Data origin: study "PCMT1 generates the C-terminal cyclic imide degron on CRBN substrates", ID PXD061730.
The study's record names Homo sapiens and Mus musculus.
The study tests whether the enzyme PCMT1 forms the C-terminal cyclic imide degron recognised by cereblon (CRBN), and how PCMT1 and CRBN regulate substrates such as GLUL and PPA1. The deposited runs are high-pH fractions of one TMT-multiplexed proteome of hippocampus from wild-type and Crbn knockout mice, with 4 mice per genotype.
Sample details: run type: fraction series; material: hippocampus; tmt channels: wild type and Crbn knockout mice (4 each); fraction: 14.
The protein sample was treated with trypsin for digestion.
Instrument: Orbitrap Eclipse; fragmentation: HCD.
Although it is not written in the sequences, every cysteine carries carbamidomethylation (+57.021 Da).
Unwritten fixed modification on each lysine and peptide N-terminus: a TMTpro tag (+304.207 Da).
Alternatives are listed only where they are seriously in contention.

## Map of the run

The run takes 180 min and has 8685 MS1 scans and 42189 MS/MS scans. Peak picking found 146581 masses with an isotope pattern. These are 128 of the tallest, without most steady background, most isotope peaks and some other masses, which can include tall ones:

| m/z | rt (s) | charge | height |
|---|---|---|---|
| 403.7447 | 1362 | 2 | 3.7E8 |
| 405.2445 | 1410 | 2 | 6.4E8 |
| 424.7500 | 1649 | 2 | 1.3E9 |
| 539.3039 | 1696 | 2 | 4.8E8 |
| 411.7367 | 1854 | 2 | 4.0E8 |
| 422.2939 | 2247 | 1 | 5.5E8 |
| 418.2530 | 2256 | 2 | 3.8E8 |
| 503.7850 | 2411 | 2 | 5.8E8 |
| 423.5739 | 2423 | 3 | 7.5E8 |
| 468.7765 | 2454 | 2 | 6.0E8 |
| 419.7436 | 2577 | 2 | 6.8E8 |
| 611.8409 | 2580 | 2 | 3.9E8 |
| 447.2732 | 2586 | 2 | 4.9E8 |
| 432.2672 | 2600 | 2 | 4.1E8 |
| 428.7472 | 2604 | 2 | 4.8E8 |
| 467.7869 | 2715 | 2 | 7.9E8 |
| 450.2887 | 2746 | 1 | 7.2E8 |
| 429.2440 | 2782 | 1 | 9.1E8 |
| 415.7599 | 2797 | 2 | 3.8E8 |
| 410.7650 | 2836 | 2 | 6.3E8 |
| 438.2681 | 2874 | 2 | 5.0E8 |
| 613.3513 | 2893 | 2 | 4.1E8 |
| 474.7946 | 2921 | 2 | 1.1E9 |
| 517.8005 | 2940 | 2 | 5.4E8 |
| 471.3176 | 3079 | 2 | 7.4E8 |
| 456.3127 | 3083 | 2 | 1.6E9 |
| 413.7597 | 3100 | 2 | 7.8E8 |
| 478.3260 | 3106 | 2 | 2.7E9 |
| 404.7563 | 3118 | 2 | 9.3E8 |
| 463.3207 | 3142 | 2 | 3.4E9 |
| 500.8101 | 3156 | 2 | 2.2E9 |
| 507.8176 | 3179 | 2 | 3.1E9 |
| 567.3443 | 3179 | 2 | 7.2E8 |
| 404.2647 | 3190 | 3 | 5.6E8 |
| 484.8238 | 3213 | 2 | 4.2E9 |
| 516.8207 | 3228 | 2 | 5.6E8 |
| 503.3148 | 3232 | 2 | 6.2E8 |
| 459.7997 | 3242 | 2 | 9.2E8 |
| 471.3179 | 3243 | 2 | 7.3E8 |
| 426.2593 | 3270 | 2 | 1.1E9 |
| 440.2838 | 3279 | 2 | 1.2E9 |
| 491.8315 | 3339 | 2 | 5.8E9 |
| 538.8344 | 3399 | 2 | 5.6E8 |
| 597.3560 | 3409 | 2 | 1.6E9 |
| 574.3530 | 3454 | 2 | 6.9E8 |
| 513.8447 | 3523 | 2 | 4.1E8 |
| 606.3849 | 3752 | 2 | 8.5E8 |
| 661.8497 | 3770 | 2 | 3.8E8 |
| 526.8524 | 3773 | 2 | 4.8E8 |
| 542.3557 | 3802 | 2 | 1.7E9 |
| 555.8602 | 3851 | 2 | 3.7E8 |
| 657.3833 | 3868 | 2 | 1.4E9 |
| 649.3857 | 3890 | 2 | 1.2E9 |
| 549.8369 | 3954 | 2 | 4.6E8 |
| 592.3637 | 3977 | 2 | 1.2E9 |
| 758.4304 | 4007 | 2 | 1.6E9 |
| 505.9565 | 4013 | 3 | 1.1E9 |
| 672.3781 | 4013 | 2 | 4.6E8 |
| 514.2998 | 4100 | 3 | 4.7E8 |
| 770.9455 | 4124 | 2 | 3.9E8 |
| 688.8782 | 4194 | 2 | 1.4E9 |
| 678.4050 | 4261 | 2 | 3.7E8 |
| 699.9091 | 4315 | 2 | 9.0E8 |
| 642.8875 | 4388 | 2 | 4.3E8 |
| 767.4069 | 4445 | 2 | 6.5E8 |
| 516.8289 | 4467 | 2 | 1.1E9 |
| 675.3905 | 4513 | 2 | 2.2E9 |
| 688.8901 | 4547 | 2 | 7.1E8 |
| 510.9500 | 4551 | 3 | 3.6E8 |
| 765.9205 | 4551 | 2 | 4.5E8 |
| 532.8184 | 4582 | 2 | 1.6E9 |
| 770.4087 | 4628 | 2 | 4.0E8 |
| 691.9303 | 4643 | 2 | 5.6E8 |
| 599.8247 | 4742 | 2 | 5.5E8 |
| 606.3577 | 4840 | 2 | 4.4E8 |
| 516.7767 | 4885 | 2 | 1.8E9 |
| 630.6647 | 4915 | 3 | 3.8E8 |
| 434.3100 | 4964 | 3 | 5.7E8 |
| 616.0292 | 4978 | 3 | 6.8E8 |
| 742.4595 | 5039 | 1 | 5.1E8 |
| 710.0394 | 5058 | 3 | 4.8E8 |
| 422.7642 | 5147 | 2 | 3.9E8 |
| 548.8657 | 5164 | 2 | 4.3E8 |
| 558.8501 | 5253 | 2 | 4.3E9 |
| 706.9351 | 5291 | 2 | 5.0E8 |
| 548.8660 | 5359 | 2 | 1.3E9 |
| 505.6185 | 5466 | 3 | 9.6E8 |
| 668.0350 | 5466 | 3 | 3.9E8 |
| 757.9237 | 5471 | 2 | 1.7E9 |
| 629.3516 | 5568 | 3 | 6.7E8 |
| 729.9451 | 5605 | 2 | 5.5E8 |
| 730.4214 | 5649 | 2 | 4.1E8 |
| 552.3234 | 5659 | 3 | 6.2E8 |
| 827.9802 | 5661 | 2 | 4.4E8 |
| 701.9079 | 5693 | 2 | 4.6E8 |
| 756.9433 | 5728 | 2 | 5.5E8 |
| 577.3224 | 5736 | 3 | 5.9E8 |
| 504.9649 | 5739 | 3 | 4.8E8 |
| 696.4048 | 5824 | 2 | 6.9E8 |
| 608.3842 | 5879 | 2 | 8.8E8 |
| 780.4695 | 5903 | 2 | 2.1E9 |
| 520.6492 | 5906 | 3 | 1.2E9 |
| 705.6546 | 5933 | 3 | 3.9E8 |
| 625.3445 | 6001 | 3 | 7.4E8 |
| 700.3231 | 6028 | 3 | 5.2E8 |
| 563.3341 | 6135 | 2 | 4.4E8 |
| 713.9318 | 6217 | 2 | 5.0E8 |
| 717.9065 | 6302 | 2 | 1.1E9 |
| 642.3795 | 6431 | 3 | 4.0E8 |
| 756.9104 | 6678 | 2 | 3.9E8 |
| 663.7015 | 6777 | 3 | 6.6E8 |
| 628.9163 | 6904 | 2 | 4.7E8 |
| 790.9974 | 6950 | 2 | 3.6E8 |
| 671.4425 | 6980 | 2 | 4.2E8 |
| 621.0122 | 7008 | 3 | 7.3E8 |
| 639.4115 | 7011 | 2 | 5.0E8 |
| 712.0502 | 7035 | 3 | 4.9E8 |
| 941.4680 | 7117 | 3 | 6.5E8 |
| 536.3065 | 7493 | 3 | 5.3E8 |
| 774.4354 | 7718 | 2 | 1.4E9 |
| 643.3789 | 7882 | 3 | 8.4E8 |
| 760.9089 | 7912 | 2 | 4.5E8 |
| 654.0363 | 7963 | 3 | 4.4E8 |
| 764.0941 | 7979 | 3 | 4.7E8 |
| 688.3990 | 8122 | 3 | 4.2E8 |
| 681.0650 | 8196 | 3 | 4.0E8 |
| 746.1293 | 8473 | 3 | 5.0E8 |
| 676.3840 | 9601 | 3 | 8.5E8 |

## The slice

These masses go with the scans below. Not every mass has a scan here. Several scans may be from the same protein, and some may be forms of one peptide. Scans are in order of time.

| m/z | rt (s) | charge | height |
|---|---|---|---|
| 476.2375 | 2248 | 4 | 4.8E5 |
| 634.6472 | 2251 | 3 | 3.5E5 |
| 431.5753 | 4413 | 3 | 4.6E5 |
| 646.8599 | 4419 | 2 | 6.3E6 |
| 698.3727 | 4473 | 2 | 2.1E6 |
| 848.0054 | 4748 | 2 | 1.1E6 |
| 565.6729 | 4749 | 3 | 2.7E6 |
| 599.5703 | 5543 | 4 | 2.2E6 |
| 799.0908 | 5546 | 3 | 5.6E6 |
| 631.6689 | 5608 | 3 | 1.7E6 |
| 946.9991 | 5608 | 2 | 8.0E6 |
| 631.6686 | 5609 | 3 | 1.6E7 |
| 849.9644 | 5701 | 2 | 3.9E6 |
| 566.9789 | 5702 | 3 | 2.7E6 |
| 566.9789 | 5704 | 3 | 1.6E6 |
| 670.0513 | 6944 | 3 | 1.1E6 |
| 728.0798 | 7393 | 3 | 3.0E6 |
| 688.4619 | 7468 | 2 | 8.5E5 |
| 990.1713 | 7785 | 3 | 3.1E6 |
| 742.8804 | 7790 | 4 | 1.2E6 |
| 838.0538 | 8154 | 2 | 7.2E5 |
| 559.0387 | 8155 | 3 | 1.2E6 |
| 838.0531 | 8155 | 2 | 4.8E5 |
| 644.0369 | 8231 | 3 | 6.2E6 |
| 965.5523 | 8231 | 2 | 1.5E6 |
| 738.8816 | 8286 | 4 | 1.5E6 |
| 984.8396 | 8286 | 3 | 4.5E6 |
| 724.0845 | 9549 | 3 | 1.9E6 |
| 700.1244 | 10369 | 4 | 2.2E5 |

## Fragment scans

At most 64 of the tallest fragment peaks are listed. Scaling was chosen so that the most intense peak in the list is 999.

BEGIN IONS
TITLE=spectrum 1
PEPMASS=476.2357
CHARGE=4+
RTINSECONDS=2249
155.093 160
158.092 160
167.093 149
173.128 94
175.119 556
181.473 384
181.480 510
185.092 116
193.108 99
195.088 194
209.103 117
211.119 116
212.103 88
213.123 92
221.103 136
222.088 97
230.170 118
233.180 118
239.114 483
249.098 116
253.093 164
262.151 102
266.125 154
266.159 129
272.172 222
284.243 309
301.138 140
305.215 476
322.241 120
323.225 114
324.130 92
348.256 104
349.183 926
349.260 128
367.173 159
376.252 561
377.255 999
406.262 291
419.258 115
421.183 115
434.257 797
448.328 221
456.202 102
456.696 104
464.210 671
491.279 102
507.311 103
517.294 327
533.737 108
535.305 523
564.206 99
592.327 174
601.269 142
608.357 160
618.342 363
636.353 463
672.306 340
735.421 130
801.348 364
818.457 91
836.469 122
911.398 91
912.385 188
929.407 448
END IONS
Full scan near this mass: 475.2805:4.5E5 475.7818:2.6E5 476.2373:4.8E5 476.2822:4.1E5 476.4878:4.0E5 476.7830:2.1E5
Top hit: ETTVTHQEAHDSSR (prob. 99%)
Protein: HCLS1-associated protein X-1 (Hax1, O35387)
Annotated peaks: 158.092 [y1-NH3] | 175.119 [y1] | 209.103 [int. AH] | 211.119 [int. TH-CO] | 221.103 [int. TH-H2O] | 239.114 [int. TH] | 253.093 [int. HD] | 262.151 [y2] | 266.125 [int. HQ] | 301.138 [y5(2+)] | 305.215 [cleaved tag] | 324.130 [int. AHD] | 349.183 [y3] | 367.173 [int. THQ] | 406.262 [a1] | 434.257 [b1] | 456.202 [y8-H2O(2+)] | 456.696 [y8-NH3(2+)] | 464.210 [y4] | 507.311 [a2] | 517.294 [b2-H2O] | 533.737 [y9(2+)] | 535.305 [b2] | 601.269 [y5] | 608.357 [a3] | 618.342 [b3-H2O] | 636.353 [b3] | 672.306 [y6] | 735.421 [b4] | 801.348 [y7] | 818.457 [b5-H2O] | 836.469 [b5] | 911.398 [y8-H2O] | 912.385 [y8-NH3] | 929.407 [y8]

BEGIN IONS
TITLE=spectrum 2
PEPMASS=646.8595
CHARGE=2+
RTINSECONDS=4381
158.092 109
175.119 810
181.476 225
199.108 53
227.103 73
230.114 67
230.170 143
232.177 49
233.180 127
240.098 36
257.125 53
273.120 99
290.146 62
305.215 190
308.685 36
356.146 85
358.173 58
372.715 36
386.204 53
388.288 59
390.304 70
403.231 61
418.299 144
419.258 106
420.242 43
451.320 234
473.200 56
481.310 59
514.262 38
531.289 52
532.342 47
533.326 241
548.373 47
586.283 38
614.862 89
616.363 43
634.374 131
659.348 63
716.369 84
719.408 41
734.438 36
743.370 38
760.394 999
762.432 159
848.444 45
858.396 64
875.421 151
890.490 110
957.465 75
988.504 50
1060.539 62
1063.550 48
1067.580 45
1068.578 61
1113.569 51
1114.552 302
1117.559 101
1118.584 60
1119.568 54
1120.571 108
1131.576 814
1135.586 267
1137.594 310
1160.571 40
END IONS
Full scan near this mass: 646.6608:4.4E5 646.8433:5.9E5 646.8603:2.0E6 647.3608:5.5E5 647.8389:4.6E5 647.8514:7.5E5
Top hit: IDTQQLDR (prob. 99%)
Protein: Pericentriolar material 1 protein (Pcm1, Q9R0L6)
Annotated peaks: 158.092 [y1-NH3] | 175.119 [y1] | 230.114 [int. TQ] | 257.125 [int. QQ] | 273.120 [y2-NH3] | 290.146 [y2] | 305.215 [cleaved tag] | 358.173 [int. TQQ] | 386.204 [y3-NH3] | 390.304 [a1] | 403.231 [y3] | 418.299 [b1] | 473.200 [int. DTQQ] | 514.262 [y4-NH3] | 531.289 [y4] | 533.326 [b2] | 616.363 [b3-H2O] | 634.374 [b3] | 659.348 [y5] | 734.438 [a4] | 743.370 [y6-NH3] | 760.394 [y6] | 762.432 [b4] | 858.396 [y7-NH3] | 875.421 [y7] | 890.490 [b5]

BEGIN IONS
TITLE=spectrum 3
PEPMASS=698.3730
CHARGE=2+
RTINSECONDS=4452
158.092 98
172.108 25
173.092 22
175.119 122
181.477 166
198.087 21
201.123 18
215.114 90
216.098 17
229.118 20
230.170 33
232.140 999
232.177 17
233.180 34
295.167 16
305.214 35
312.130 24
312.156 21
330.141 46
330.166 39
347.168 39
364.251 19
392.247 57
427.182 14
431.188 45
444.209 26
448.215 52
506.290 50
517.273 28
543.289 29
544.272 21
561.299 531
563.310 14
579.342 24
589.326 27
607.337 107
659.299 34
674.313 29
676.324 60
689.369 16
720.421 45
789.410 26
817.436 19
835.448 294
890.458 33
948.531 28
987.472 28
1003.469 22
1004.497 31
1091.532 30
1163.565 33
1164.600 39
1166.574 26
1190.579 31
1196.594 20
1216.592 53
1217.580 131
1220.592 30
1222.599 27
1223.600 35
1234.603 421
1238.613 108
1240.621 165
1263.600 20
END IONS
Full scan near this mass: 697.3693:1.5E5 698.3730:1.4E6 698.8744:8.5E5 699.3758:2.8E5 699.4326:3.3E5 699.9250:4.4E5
Top hit: SNTLDITDGR (prob. 99%)
Protein: FRY like transcription coactivator (Fryl, F8VQ05)
Annotated peaks: 158.092 [y1-NH3] | 175.119 [y1] | 198.087 [int. NT-H2O] | 201.123 [int. LD-CO] | 215.114 [y2-NH3] | 216.098 [int. NT] | 229.118 [int. LD] | 232.140 [y2] | 305.214 [cleaved tag] | 312.156 [int. TLD-H2O] | 330.141 [y3-NH3] | 330.166 [int. TLD] | 347.168 [y3] | 364.251 [a1] | 392.247 [b1] | 431.188 [y4-NH3] | 444.209 [int. NTLD] | 448.215 [y4] | 506.290 [b2] | 543.289 [y5-H2O] | 544.272 [y5-NH3] | 561.299 [y5] | 579.342 [a3] | 589.326 [b3-H2O] | 607.337 [b3] | 659.299 [y6-NH3] | 676.324 [y6] | 689.369 [p-H2O(2+)] | 720.421 [b4] | 789.410 [y7] | 817.436 [b5-H2O] | 835.448 [b5] | 890.458 [y8] | 948.531 [b6] | 987.472 [y9-NH3] | 1004.497 [y9] | 1164.600 [b8]

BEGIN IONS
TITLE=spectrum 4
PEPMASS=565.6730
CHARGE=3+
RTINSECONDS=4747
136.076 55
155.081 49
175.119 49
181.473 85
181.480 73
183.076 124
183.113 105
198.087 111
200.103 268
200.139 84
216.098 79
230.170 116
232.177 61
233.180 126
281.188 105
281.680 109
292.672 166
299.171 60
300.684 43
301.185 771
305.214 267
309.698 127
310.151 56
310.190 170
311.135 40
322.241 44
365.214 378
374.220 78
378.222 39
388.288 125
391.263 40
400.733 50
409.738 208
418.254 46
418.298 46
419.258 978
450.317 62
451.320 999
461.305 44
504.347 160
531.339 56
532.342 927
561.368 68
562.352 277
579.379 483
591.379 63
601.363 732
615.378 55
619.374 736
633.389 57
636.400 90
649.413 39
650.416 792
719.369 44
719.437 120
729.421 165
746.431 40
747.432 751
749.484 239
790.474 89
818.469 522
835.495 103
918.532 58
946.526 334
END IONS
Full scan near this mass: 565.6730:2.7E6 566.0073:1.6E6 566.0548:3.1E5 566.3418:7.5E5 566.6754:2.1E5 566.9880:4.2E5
Top hit: NLSQAQVAQK (prob. 99%)
Protein: Nondiscriminating glutamyl-tRNA synthetase EARS2, mitochondrial (Ears2, Q9CXJ1)
Annotated peaks: 198.087 [int. SQ-H2O] | 200.103 [int. QA] | 216.098 [int. SQ] | 281.680 [y2-NH3(2+)] | 299.171 [int. AQV] | 305.214 [cleaved tag] | 391.263 [a1] | 419.258 [b1] | 451.320 [y1] | 504.347 [a2] | 532.342 [b2] | 561.368 [y2-H2O] | 562.352 [y2-NH3] | 579.379 [y2] | 591.379 [a3] | 601.363 [b3-H2O] | 619.374 [b3] | 633.389 [y3-NH3] | 650.416 [y3] | 719.437 [a4] | 729.421 [b4-H2O] | 747.432 [b4] | 749.484 [y4] | 790.474 [a5] | 818.469 [b5] | 918.532 [a6] | 946.526 [b6]

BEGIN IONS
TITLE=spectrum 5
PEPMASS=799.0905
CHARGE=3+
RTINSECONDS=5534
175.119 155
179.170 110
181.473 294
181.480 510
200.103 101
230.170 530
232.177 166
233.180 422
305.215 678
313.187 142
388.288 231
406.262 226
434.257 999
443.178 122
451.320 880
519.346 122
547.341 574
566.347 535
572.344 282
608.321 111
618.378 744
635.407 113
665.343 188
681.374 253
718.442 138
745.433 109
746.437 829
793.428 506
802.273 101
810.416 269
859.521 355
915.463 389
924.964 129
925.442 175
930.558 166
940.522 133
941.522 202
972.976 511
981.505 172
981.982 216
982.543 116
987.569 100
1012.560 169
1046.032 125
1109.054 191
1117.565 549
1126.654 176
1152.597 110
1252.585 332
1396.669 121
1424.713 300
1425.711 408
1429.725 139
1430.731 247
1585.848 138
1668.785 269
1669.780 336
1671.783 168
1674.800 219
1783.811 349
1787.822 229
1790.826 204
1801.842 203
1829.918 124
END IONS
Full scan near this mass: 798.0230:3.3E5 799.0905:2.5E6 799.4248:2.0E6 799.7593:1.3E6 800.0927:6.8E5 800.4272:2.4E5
Top hit: ELAQIAGRPTEDEDDK (prob. 99%)
Protein: Protein phosphatase 1G (Ppm1g, Q61074)
Annotated peaks: 200.103 [int. AQ] | 305.215 [cleaved tag] | 313.187 [int. LAQ] | 406.262 [a1] | 434.257 [b1] | 443.178 [int. PTED] | 451.320 [y1] | 519.346 [a2] | 547.341 [b2] | 566.347 [y2] | 572.344 [b8(2+)] | 618.378 [b3] | 681.374 [y3] | 718.442 [a4] | 746.437 [b4] | 793.428 [b12(2+)] | 810.416 [y4] | 859.521 [b5] | 915.463 [b14(2+)] | 924.964 [y14(2+)] | 925.442 [y5] | 930.558 [b6] | 972.976 [b15(2+)] | 981.505 [y15(2+)] | 1126.654 [b8-NH3] | 1252.585 [y8] | 1585.848 [b12] | 1829.918 [b14]

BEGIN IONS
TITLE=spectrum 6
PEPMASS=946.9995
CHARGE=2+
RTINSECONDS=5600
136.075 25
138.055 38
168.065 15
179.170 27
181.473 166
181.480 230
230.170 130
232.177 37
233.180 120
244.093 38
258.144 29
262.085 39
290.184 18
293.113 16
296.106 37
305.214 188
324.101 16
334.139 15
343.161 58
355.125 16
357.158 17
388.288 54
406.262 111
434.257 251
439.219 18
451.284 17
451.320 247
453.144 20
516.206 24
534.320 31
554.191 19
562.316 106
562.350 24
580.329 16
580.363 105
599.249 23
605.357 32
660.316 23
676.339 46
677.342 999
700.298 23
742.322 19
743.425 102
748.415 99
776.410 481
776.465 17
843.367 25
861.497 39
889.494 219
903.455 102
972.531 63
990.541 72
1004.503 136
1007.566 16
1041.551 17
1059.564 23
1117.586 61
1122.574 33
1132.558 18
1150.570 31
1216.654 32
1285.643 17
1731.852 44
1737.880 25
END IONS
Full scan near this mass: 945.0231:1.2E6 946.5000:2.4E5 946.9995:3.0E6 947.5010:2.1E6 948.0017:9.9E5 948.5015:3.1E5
Top hit: EQDVITCYEK (prob. 99%)
Protein: Tetratricopeptide repeat protein 7B (Ttc7b, E9Q6P5)
Annotated peaks: 136.075 [Imm-Y] | 244.093 [int. QD] | 262.085 [int. TC] | 293.113 [int. YE] | 296.106 [int. CY-CO] | 305.214 [cleaved tag] | 324.101 [int. CY] | 343.161 [int. QDV] | 406.262 [a1] | 434.257 [b1] | 451.320 [y1] | 453.144 [int. CYE] | 534.320 [a2] | 554.191 [int. TCYE] | 562.316 [b2] | 562.350 [y2-H2O] | 580.363 [y2] | 660.316 [b3-NH3] | 677.342 [b3] | 743.425 [y3] | 748.415 [a4] | 776.410 [b4] | 861.497 [a5] | 889.494 [b5] | 903.455 [y4] | 972.531 [b6-H2O] | 990.541 [b6] | 1004.503 [y5] | 1117.586 [y6] | 1122.574 [a7] | 1132.558 [b7-H2O] | 1150.570 [b7] | 1216.654 [y7]

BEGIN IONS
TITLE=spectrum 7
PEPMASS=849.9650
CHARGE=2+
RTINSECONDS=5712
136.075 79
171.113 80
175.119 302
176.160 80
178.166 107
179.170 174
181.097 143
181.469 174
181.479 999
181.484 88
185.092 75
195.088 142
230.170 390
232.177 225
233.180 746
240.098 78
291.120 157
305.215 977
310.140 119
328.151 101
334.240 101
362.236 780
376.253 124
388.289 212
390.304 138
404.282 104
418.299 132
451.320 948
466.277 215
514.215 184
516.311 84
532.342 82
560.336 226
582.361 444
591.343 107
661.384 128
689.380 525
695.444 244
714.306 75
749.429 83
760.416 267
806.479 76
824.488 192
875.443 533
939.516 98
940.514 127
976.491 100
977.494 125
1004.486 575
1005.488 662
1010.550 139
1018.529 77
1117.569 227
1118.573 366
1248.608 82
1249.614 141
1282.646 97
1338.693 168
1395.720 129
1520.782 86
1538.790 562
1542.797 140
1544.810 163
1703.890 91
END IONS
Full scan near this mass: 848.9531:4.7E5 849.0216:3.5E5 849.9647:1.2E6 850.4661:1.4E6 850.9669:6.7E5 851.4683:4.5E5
Top hit: GPTEADELMK (prob. 99%)
Protein: Glucose-6-phosphate 1-dehydrogenase X (G6pdx, Q00612) (or a close relative)
Annotated peaks: 305.215 [cleaved tag] | 310.140 [int. PTE-H2O] | 328.151 [int. PTE] | 334.240 [a1] | 362.236 [b1] | 451.320 [y1] | 514.215 [int. PTEAD] | 532.342 [a3] | 560.336 [b3] | 582.361 [y2] | 661.384 [a4] | 689.380 [b4] | 695.444 [y3] | 760.416 [b5] | 806.479 [y4-H2O] | 824.488 [y4] | 875.443 [b6] | 939.516 [y5] | 976.491 [a7] | 1004.486 [b7] | 1005.488 [b7 iso1] | 1010.550 [y6] | 1117.569 [b8] | 1248.608 [b9]

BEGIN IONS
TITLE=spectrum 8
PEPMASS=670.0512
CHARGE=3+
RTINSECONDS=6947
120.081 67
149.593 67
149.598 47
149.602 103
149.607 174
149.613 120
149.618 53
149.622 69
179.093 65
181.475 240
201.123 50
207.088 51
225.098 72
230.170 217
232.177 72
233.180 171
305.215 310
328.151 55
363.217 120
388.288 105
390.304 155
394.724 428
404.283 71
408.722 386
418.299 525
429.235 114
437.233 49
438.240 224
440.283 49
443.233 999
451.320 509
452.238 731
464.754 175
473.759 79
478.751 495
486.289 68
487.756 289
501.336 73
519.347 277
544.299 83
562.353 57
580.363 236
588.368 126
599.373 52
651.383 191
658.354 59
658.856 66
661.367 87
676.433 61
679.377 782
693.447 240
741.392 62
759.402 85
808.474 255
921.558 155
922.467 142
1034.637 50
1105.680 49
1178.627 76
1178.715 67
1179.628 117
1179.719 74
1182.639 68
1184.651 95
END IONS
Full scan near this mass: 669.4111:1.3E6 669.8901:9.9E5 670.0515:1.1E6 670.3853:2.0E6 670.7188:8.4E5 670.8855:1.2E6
Top hit: ITCHSALLDLEK (prob. 99%)
Protein: Nondiscriminating glutamyl-tRNA synthetase EARS2, mitochondrial (Ears2, Q9CXJ1)
Annotated peaks: 207.088 [int. HS-H2O] | 225.098 [int. HS] | 305.215 [cleaved tag] | 390.304 [a1] | 408.722 [b4(2+)] | 418.299 [b1] | 443.233 [b5-H2O(2+)] | 451.320 [y1] | 452.238 [b5(2+)] | 478.751 [b6-H2O(2+)] | 487.756 [b6(2+)] | 501.336 [b2-H2O] | 519.347 [b2] | 544.299 [b7(2+)] | 562.353 [y2-H2O] | 580.363 [y2] | 651.383 [a3] | 658.354 [b9(2+)] | 658.856 [b9(2+) iso1] | 661.367 [b3-H2O] | 679.377 [b3] | 693.447 [y3] | 808.474 [y4] | 921.558 [y5] | 1034.637 [y6] | 1105.680 [y7]

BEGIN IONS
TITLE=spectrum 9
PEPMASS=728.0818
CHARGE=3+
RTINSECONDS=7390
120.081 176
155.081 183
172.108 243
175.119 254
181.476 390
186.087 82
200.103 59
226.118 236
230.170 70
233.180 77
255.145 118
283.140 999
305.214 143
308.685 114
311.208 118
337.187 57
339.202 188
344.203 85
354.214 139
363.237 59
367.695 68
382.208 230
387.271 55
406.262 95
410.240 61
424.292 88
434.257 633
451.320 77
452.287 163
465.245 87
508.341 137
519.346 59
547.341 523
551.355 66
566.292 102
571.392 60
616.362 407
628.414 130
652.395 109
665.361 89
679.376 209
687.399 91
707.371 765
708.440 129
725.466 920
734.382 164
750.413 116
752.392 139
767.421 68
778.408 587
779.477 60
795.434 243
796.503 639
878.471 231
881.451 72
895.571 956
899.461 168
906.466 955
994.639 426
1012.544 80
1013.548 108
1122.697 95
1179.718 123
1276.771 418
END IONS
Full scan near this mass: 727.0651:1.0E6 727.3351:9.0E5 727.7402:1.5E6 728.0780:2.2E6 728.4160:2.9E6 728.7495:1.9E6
Top hit: ELCAQPGQVVAPGALLVR (prob. 99%)
Protein: RNA polymerase II subunit A C-terminal domain phosphatase (Ctdp1, Q7TSG2)
Annotated peaks: 155.081 [int. PG] | 172.108 [int. AQ-CO] | 175.119 [y1] | 186.087 [int. GQ] | 200.103 [int. AQ] | 226.118 [int. QP] | 283.140 [int. QPG] | 305.214 [cleaved tag] | 339.202 [int. PGAL] | 363.237 [y7(2+)] | 382.208 [int. PGQV] | 387.271 [y3] | 406.262 [a1] | 434.257 [b1] | 452.287 [int. PGALL] | 519.346 [a2] | 547.341 [b2] | 551.355 [int. PGALLV] | 571.392 [y5] | 628.414 [y6] | 679.376 [a3] | 707.371 [b3] | 708.440 [y7-NH3] | 725.466 [y7] | 750.413 [a4] | 778.408 [b4] | 779.477 [y8-NH3] | 796.503 [y8] | 878.471 [a5] | 895.571 [y9] | 906.466 [b5] | 994.639 [y10] | 1122.697 [y11] | 1179.718 [y12] | 1276.771 [y13]

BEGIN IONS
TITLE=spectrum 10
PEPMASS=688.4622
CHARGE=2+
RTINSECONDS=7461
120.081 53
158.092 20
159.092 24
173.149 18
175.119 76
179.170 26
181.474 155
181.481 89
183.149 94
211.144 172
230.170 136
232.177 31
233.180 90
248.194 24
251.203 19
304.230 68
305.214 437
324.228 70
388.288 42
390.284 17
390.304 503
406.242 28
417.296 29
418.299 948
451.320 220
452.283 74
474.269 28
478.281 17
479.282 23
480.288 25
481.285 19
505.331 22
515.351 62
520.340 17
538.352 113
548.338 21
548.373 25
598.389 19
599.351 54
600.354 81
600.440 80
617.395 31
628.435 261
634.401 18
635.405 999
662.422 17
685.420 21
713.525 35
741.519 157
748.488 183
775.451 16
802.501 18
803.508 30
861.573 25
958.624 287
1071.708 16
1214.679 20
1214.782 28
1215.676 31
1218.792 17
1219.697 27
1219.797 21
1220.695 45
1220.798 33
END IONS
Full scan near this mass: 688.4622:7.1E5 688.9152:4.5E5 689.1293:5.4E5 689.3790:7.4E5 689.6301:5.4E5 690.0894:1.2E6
Top hit: LPILPSK (prob. 50%); else LPLLPSK (prob. 50%)
I/L variants: identical fragment masses.
Protein: Tyrosine-protein kinase ABL2 (Abl2, Q4JIM5) (or a close relative)
Annotated peaks under the best match: 183.149 [int. PI-CO] | 211.144 [int. PI] | 305.214 [cleaved tag] | 324.228 [int. PIL] | 390.304 [a1] | 418.299 [b1] | 451.320 [y1] | 515.351 [b2] | 520.340 [y2-H2O] | 538.352 [y2] | 600.440 [a3] | 617.395 [y3-H2O] | 628.435 [b3] | 635.405 [y3] | 713.525 [a4] | 741.519 [b4] | 748.488 [y4] | 861.573 [y5] | 958.624 [y6]

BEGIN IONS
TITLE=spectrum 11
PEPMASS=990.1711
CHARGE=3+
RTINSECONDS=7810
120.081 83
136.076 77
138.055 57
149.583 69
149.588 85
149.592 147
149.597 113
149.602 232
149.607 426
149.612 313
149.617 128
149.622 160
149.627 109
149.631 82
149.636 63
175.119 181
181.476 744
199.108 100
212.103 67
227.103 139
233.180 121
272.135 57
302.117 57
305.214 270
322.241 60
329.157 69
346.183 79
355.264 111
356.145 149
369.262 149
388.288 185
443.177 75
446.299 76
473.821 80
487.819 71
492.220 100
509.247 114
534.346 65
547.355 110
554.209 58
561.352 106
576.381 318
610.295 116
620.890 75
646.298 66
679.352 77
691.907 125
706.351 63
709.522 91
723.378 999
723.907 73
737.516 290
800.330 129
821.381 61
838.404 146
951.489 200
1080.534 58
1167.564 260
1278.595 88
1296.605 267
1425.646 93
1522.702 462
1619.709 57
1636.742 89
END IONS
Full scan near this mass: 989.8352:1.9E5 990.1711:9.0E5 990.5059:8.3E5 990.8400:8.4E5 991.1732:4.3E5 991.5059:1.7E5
Top hit: KPGM[Oxidation]FFNPEESELDLTYGNR (prob. 99%)
Protein: Glucose-6-phosphate 1-dehydrogenase X (G6pdx, Q00612) (or a close relative)
Annotated peaks: 120.081 [Imm-F] | 136.076 [Imm-Y] | 175.119 [y1] | 199.108 [int. PE-CO] | 212.103 [int. NP] | 227.103 [int. PE] | 272.135 [y2-NH3] | 302.117 [int. PGM[Oxidation]] | 305.214 [cleaved tag] | 329.157 [y3-NH3] | 346.183 [y3] | 356.145 [int. PEE] | 369.262 [b1(2+)] | 443.177 [int. PEES] | 446.299 [b3(2+)] | 492.220 [y4-NH3] | 509.247 [y4] | 610.295 [y5] | 706.351 [y6-NH3] | 709.522 [a1] | 723.378 [y6] | 723.907 [b7(2+)] | 737.516 [b1] | 821.381 [y7-NH3] | 838.404 [y7] | 951.489 [y8] | 1080.534 [y9] | 1167.564 [y10] | 1278.595 [y11-H2O] | 1296.605 [y11] | 1425.646 [y12] | 1522.702 [y13] | 1619.709 [y14-NH3] | 1636.742 [y14]

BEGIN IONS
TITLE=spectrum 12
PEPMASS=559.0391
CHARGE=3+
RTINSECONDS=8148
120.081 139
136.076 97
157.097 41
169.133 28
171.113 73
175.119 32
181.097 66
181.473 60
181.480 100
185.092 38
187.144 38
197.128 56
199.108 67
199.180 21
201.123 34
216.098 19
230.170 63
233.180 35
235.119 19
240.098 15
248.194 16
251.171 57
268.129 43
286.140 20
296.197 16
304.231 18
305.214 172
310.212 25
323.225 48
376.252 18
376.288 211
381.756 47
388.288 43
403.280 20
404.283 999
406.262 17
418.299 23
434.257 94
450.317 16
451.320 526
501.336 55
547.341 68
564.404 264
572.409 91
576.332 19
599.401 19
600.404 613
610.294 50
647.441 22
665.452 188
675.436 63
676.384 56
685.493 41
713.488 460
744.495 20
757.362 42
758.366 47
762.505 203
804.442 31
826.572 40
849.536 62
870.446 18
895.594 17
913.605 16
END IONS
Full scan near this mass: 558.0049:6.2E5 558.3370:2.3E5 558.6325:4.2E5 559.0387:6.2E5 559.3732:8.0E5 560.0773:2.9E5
Top hit: VPVLISPTLK (prob. 99%)
Protein: Tyrosine-protein kinase ABL2 (Abl2, Q4JIM5)
Annotated peaks: 157.097 [int. SP-CO] | 169.133 [int. PV-CO] | 171.113 [int. PT-CO] | 181.097 [int. PT-H2O] | 185.092 [int. SP] | 197.128 [int. PV] | 199.108 [int. PT] | 201.123 [int. IS] | 268.129 [int. SPT-H2O] | 286.140 [int. SPT] | 305.214 [cleaved tag] | 310.212 [int. PVL] | 376.288 [a1] | 381.756 [y4(2+)] | 404.283 [b1] | 451.320 [y1] | 501.336 [b2] | 564.404 [y2] | 572.409 [a3] | 600.404 [b3] | 647.441 [y3-H2O] | 665.452 [y3] | 685.493 [a4] | 713.488 [b4] | 744.495 [y4-H2O] | 762.505 [y4] | 826.572 [b5] | 849.536 [y5] | 895.594 [b6-H2O] | 913.605 [b6]

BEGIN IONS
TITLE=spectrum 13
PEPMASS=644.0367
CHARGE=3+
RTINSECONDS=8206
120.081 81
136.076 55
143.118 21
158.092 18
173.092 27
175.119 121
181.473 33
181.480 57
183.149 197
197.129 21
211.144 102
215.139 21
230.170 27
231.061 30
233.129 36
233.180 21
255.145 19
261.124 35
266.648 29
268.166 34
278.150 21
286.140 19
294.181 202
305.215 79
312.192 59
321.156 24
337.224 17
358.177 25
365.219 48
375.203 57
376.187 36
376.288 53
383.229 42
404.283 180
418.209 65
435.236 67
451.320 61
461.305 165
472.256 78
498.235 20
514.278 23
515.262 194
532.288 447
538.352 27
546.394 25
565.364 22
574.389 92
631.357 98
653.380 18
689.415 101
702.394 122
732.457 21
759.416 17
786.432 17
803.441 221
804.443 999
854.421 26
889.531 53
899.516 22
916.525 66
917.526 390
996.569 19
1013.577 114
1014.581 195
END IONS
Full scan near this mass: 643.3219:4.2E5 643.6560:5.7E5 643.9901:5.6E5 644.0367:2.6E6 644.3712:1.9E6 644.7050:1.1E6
Top hit: VGLDDLPLTAVPPYR (prob. 99%)
Protein: Tetratricopeptide repeat protein 7B (Ttc7b, E9Q6P5)
Annotated peaks: 136.076 [Imm-Y] | 158.092 [y1-NH3] | 173.092 [int. TA] | 175.119 [y1] | 183.149 [int. LP-CO] | 197.129 [int. VP] | 211.144 [int. LP] | 215.139 [int. LT] | 231.061 [int. DD] | 233.129 [int. PY-CO] | 261.124 [int. PY] | 266.648 [y4(2+)] | 268.166 [int. AVP] | 286.140 [int. GLD] | 294.181 [int. VPP] | 305.215 [cleaved tag] | 312.192 [int. PLT] | 321.156 [y2-NH3] | 358.177 [int. PPY] | 365.219 [int. AVPP] | 376.288 [a1] | 383.229 [int. PLTA] | 404.283 [b1] | 418.209 [y3-NH3] | 435.236 [y3] | 461.305 [b2] | 514.278 [y4-H2O] | 515.262 [y4-NH3] | 532.288 [y4] | 546.394 [a3] | 574.389 [b3] | 631.357 [y5] | 689.415 [b4] | 702.394 [y6] | 786.432 [b5-H2O] | 803.441 [y7] | 804.443 [b5] | 889.531 [a6] | 899.516 [b6-H2O] | 916.525 [y8] | 917.526 [b6] | 996.569 [b7-H2O] | 1013.577 [y9] | 1014.581 [b7]

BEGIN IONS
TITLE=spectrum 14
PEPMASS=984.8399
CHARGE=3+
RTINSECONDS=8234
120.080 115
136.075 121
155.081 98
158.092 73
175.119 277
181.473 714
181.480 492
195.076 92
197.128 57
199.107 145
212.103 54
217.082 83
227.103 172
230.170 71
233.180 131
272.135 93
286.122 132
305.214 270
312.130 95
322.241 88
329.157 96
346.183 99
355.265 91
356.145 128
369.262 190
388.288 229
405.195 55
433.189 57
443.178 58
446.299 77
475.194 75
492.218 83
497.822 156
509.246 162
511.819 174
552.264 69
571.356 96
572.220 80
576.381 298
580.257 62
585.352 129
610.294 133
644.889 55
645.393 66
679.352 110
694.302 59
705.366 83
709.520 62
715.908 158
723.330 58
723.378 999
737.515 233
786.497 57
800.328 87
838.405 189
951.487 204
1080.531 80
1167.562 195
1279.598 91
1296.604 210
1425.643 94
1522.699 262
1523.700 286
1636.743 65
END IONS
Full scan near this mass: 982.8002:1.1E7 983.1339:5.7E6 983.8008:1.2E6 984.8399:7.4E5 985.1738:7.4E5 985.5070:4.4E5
Relative to scan 11, this peptide measures about 15.99 Da lighter. Shared peaks include scan 11's y7, y8, y9, y10, y11, y12, y13 and y14. Moved by the same mass, divided by the ion's charge: scan 11's b7(2+) to 715.908.
Top hit: KPGMFFNPEESELDLTYGNR (prob. 99%)
Protein: Glucose-6-phosphate 1-dehydrogenase X (G6pdx, Q00612) (or a close relative)
Annotated peaks: 120.080 [Imm-F] | 136.075 [Imm-Y] | 155.081 [int. PG] | 158.092 [y1-NH3] | 175.119 [y1] | 199.107 [int. PE-CO] | 212.103 [int. NP] | 217.082 [int. ES] | 227.103 [int. PE] | 272.135 [y2-NH3] | 286.122 [int. PGM] | 305.214 [cleaved tag] | 329.157 [y3-NH3] | 346.183 [y3] | 356.145 [int. PEE] | 369.262 [b1(2+)] | 433.189 [int. PGMF] | 443.178 [int. PEES] | 446.299 [b3(2+)] | 492.218 [y4-NH3] | 509.246 [y4] | 511.819 [b4(2+)] | 572.220 [int. PEESE] | 580.257 [int. PGMFF] | 585.352 [b5(2+)] | 610.294 [y5] | 694.302 [int. PGMFFN] | 705.366 [y6-H2O] | 709.520 [a1] | 715.908 [b7(2+)] | 723.378 [y6] | 737.515 [b1] | 838.405 [y7] | 951.487 [y8] | 1080.531 [y9] | 1167.562 [y10] | 1296.604 [y11] | 1425.643 [y12] | 1522.699 [y13] | 1523.700 [y13 iso1] | 1636.743 [y14]

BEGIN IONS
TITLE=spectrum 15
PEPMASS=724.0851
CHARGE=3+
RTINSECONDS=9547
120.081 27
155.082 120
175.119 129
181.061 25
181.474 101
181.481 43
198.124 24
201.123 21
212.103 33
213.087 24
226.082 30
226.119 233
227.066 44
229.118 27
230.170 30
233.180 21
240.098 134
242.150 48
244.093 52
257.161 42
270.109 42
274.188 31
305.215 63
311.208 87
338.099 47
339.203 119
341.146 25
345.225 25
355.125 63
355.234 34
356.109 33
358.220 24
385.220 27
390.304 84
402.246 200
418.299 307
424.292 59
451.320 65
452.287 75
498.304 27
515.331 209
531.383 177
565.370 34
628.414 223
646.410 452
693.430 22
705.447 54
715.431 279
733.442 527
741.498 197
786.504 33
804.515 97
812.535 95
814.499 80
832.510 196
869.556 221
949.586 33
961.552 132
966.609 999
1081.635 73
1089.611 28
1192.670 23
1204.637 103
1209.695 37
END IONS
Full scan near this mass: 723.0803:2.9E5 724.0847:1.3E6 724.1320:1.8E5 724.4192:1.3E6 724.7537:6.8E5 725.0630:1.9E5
Top hit: LLDSVEQDPGALLLGAVR (prob. 99%)
Protein: Vacuolar fusion protein MON1 homolog B (Mon1b, Q8BMQ8)
Annotated peaks: 155.082 [int. PG] | 175.119 [y1] | 201.123 [int. LD-CO] | 213.087 [int. DP] | 226.119 [int. PGA] | 229.118 [int. LD] | 242.150 [int. GAL] | 244.093 [int. QD] | 257.161 [y2-NH3] | 270.109 [int. DPG] | 274.188 [y2] | 305.215 [cleaved tag] | 339.203 [int. PGAL] | 341.146 [int. QDP] | 345.225 [y3] | 355.234 [int. GALL] | 385.220 [y4-NH3] | 390.304 [a1] | 402.246 [y4] | 418.299 [b1] | 452.287 [int. PGALL] | 498.304 [y5-NH3] | 515.331 [y5] | 531.383 [b2] | 565.370 [int. PGALLL] | 628.414 [y6] | 646.410 [b3] | 705.447 [a4] | 715.431 [b4-H2O] | 733.442 [b4] | 741.498 [y7] | 804.515 [a5] | 812.535 [y8] | 814.499 [b5-H2O] | 832.510 [b5] | 869.556 [y9] | 949.586 [y10-NH3] | 961.552 [b6] | 966.609 [y10] | 1081.635 [y11] | 1089.611 [b7] | 1192.670 [y12-NH3] | 1204.637 [b8] | 1209.695 [y12]

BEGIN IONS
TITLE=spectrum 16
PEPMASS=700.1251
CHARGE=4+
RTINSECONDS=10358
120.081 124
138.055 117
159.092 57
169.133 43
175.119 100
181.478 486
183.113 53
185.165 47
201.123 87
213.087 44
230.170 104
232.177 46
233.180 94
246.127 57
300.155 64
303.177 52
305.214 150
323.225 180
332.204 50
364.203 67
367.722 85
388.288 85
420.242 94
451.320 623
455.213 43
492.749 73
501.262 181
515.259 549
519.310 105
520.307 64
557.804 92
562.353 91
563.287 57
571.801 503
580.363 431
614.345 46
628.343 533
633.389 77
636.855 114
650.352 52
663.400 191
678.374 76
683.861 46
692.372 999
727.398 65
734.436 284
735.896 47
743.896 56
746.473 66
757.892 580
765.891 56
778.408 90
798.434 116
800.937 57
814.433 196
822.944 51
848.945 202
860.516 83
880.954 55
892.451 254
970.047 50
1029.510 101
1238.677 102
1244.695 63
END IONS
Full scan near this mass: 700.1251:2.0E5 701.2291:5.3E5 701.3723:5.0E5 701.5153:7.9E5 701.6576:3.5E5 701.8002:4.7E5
Top hit: DVMQNHLLQMLCLVAM[Oxidation]EK (prob. 99%)
Protein: Glucose-6-phosphate 1-dehydrogenase X (G6pdx, Q00612) (or a close relative)
Annotated peaks: 305.214 [cleaved tag] | 332.204 [y3-CH4SO(2+)] | 364.203 [y3(2+)] | 420.242 [b1] | 451.320 [y1] | 515.259 [b6(2+)] | 519.310 [b2] | 562.353 [y2-H2O] | 563.287 [b7-NH3(2+)] | 571.801 [b7(2+)] | 580.363 [y2] | 628.343 [b8(2+)] | 650.352 [b3] | 663.400 [y3-CH4SO] | 683.861 [b9-NH3(2+)] | 692.372 [b9(2+)] | 727.398 [y3] | 734.436 [y4-CH4SO] | 757.892 [b10(2+)] | 778.408 [b4] | 798.434 [y4] | 814.433 [b11(2+)] | 892.451 [b5] | 1029.510 [b6]

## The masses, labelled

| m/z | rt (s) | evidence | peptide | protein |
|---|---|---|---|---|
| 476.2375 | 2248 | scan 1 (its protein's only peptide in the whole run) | ETTVTHQEAHDSSR | Hax1 (rests on one peptide) |
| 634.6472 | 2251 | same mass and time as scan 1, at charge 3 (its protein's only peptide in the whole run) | ETTVTHQEAHDSSR | Hax1 (rests on one peptide) |
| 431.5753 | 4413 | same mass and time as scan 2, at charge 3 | IDTQQLDR | Pcm1 |
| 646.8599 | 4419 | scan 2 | IDTQQLDR | Pcm1 |
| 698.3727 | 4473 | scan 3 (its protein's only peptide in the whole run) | SNTLDITDGR | Fryl (rests on one peptide) |
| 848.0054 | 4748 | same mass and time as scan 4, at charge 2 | NLSQAQVAQK | Ears2 |
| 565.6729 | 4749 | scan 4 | NLSQAQVAQK | Ears2 |
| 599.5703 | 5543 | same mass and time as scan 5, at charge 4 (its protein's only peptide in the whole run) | ELAQIAGRPTEDEDDK | Ppm1g (rests on one peptide) |
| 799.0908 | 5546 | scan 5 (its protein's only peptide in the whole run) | ELAQIAGRPTEDEDDK | Ppm1g (rests on one peptide) |
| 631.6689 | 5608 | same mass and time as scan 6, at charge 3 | EQDVITCYEK | Ttc7b |
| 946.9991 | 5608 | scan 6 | EQDVITCYEK | Ttc7b |
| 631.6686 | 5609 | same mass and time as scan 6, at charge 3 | EQDVITCYEK | Ttc7b |
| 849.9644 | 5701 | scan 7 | GPTEADELMK | G6pdx (or a close relative) |
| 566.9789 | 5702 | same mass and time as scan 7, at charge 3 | GPTEADELMK | G6pdx (or a close relative) |
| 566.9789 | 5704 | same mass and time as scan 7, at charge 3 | GPTEADELMK | G6pdx (or a close relative) |
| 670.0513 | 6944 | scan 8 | ITCHSALLDLEK | Ears2 |
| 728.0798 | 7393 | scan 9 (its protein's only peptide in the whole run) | ELCAQPGQVVAPGALLVR | Ctdp1 (rests on one peptide) |
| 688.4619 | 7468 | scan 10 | LPILPSK (I or L uncertain) | Abl2 (or a close relative) |
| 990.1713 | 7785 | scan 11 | KPGM[Oxidation]FFNPEESELDLTYGNR | G6pdx (or a close relative) |
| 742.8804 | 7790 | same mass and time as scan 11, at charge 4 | KPGM[Oxidation]FFNPEESELDLTYGNR | G6pdx (or a close relative) |
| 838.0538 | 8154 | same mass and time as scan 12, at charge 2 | VPVLISPTLK | Abl2 |
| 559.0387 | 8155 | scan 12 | VPVLISPTLK | Abl2 |
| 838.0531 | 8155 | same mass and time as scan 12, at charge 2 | VPVLISPTLK | Abl2 |
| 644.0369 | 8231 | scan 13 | VGLDDLPLTAVPPYR | Ttc7b |
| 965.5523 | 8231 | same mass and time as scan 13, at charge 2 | VGLDDLPLTAVPPYR | Ttc7b |
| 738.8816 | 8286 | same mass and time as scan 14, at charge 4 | KPGMFFNPEESELDLTYGNR | G6pdx (or a close relative) |
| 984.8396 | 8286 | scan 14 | KPGMFFNPEESELDLTYGNR | G6pdx (or a close relative) |
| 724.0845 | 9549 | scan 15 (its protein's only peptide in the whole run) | LLDSVEQDPGALLLGAVR | Mon1b (rests on one peptide) |
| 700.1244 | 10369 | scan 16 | DVMQNHLLQMLCLVAM[Oxidation]EK | G6pdx (or a close relative) |

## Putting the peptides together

- Scans 4 and 8: 2 peptides of Nondiscriminating glutamyl-tRNA synthetase EARS2, mitochondrial (Ears2, Q9CXJ1). These scans cover residues 169-178 and 339-350 of its 523 residues.
- Scans 6 and 13: 2 peptides of Tetratricopeptide repeat protein 7B (Ttc7b, E9Q6P5). These scans cover residues 123-137 and 169-178 of its 843 residues.
- Scans 7, 11, 14 and 16: 3 peptides of Glucose-6-phosphate 1-dehydrogenase X (G6pdx, Q00612). These scans cover residues 258-275, 408-427 and 488-497 of its 515 residues. Each could also come from a close relative.
- Scans 10 and 12: 2 peptides of Tyrosine-protein kinase ABL2 (Abl2, Q4JIM5). These scans cover residues 572-578 and 931-940 of its 1182 residues. 1 of the peptides could also come from a close relative.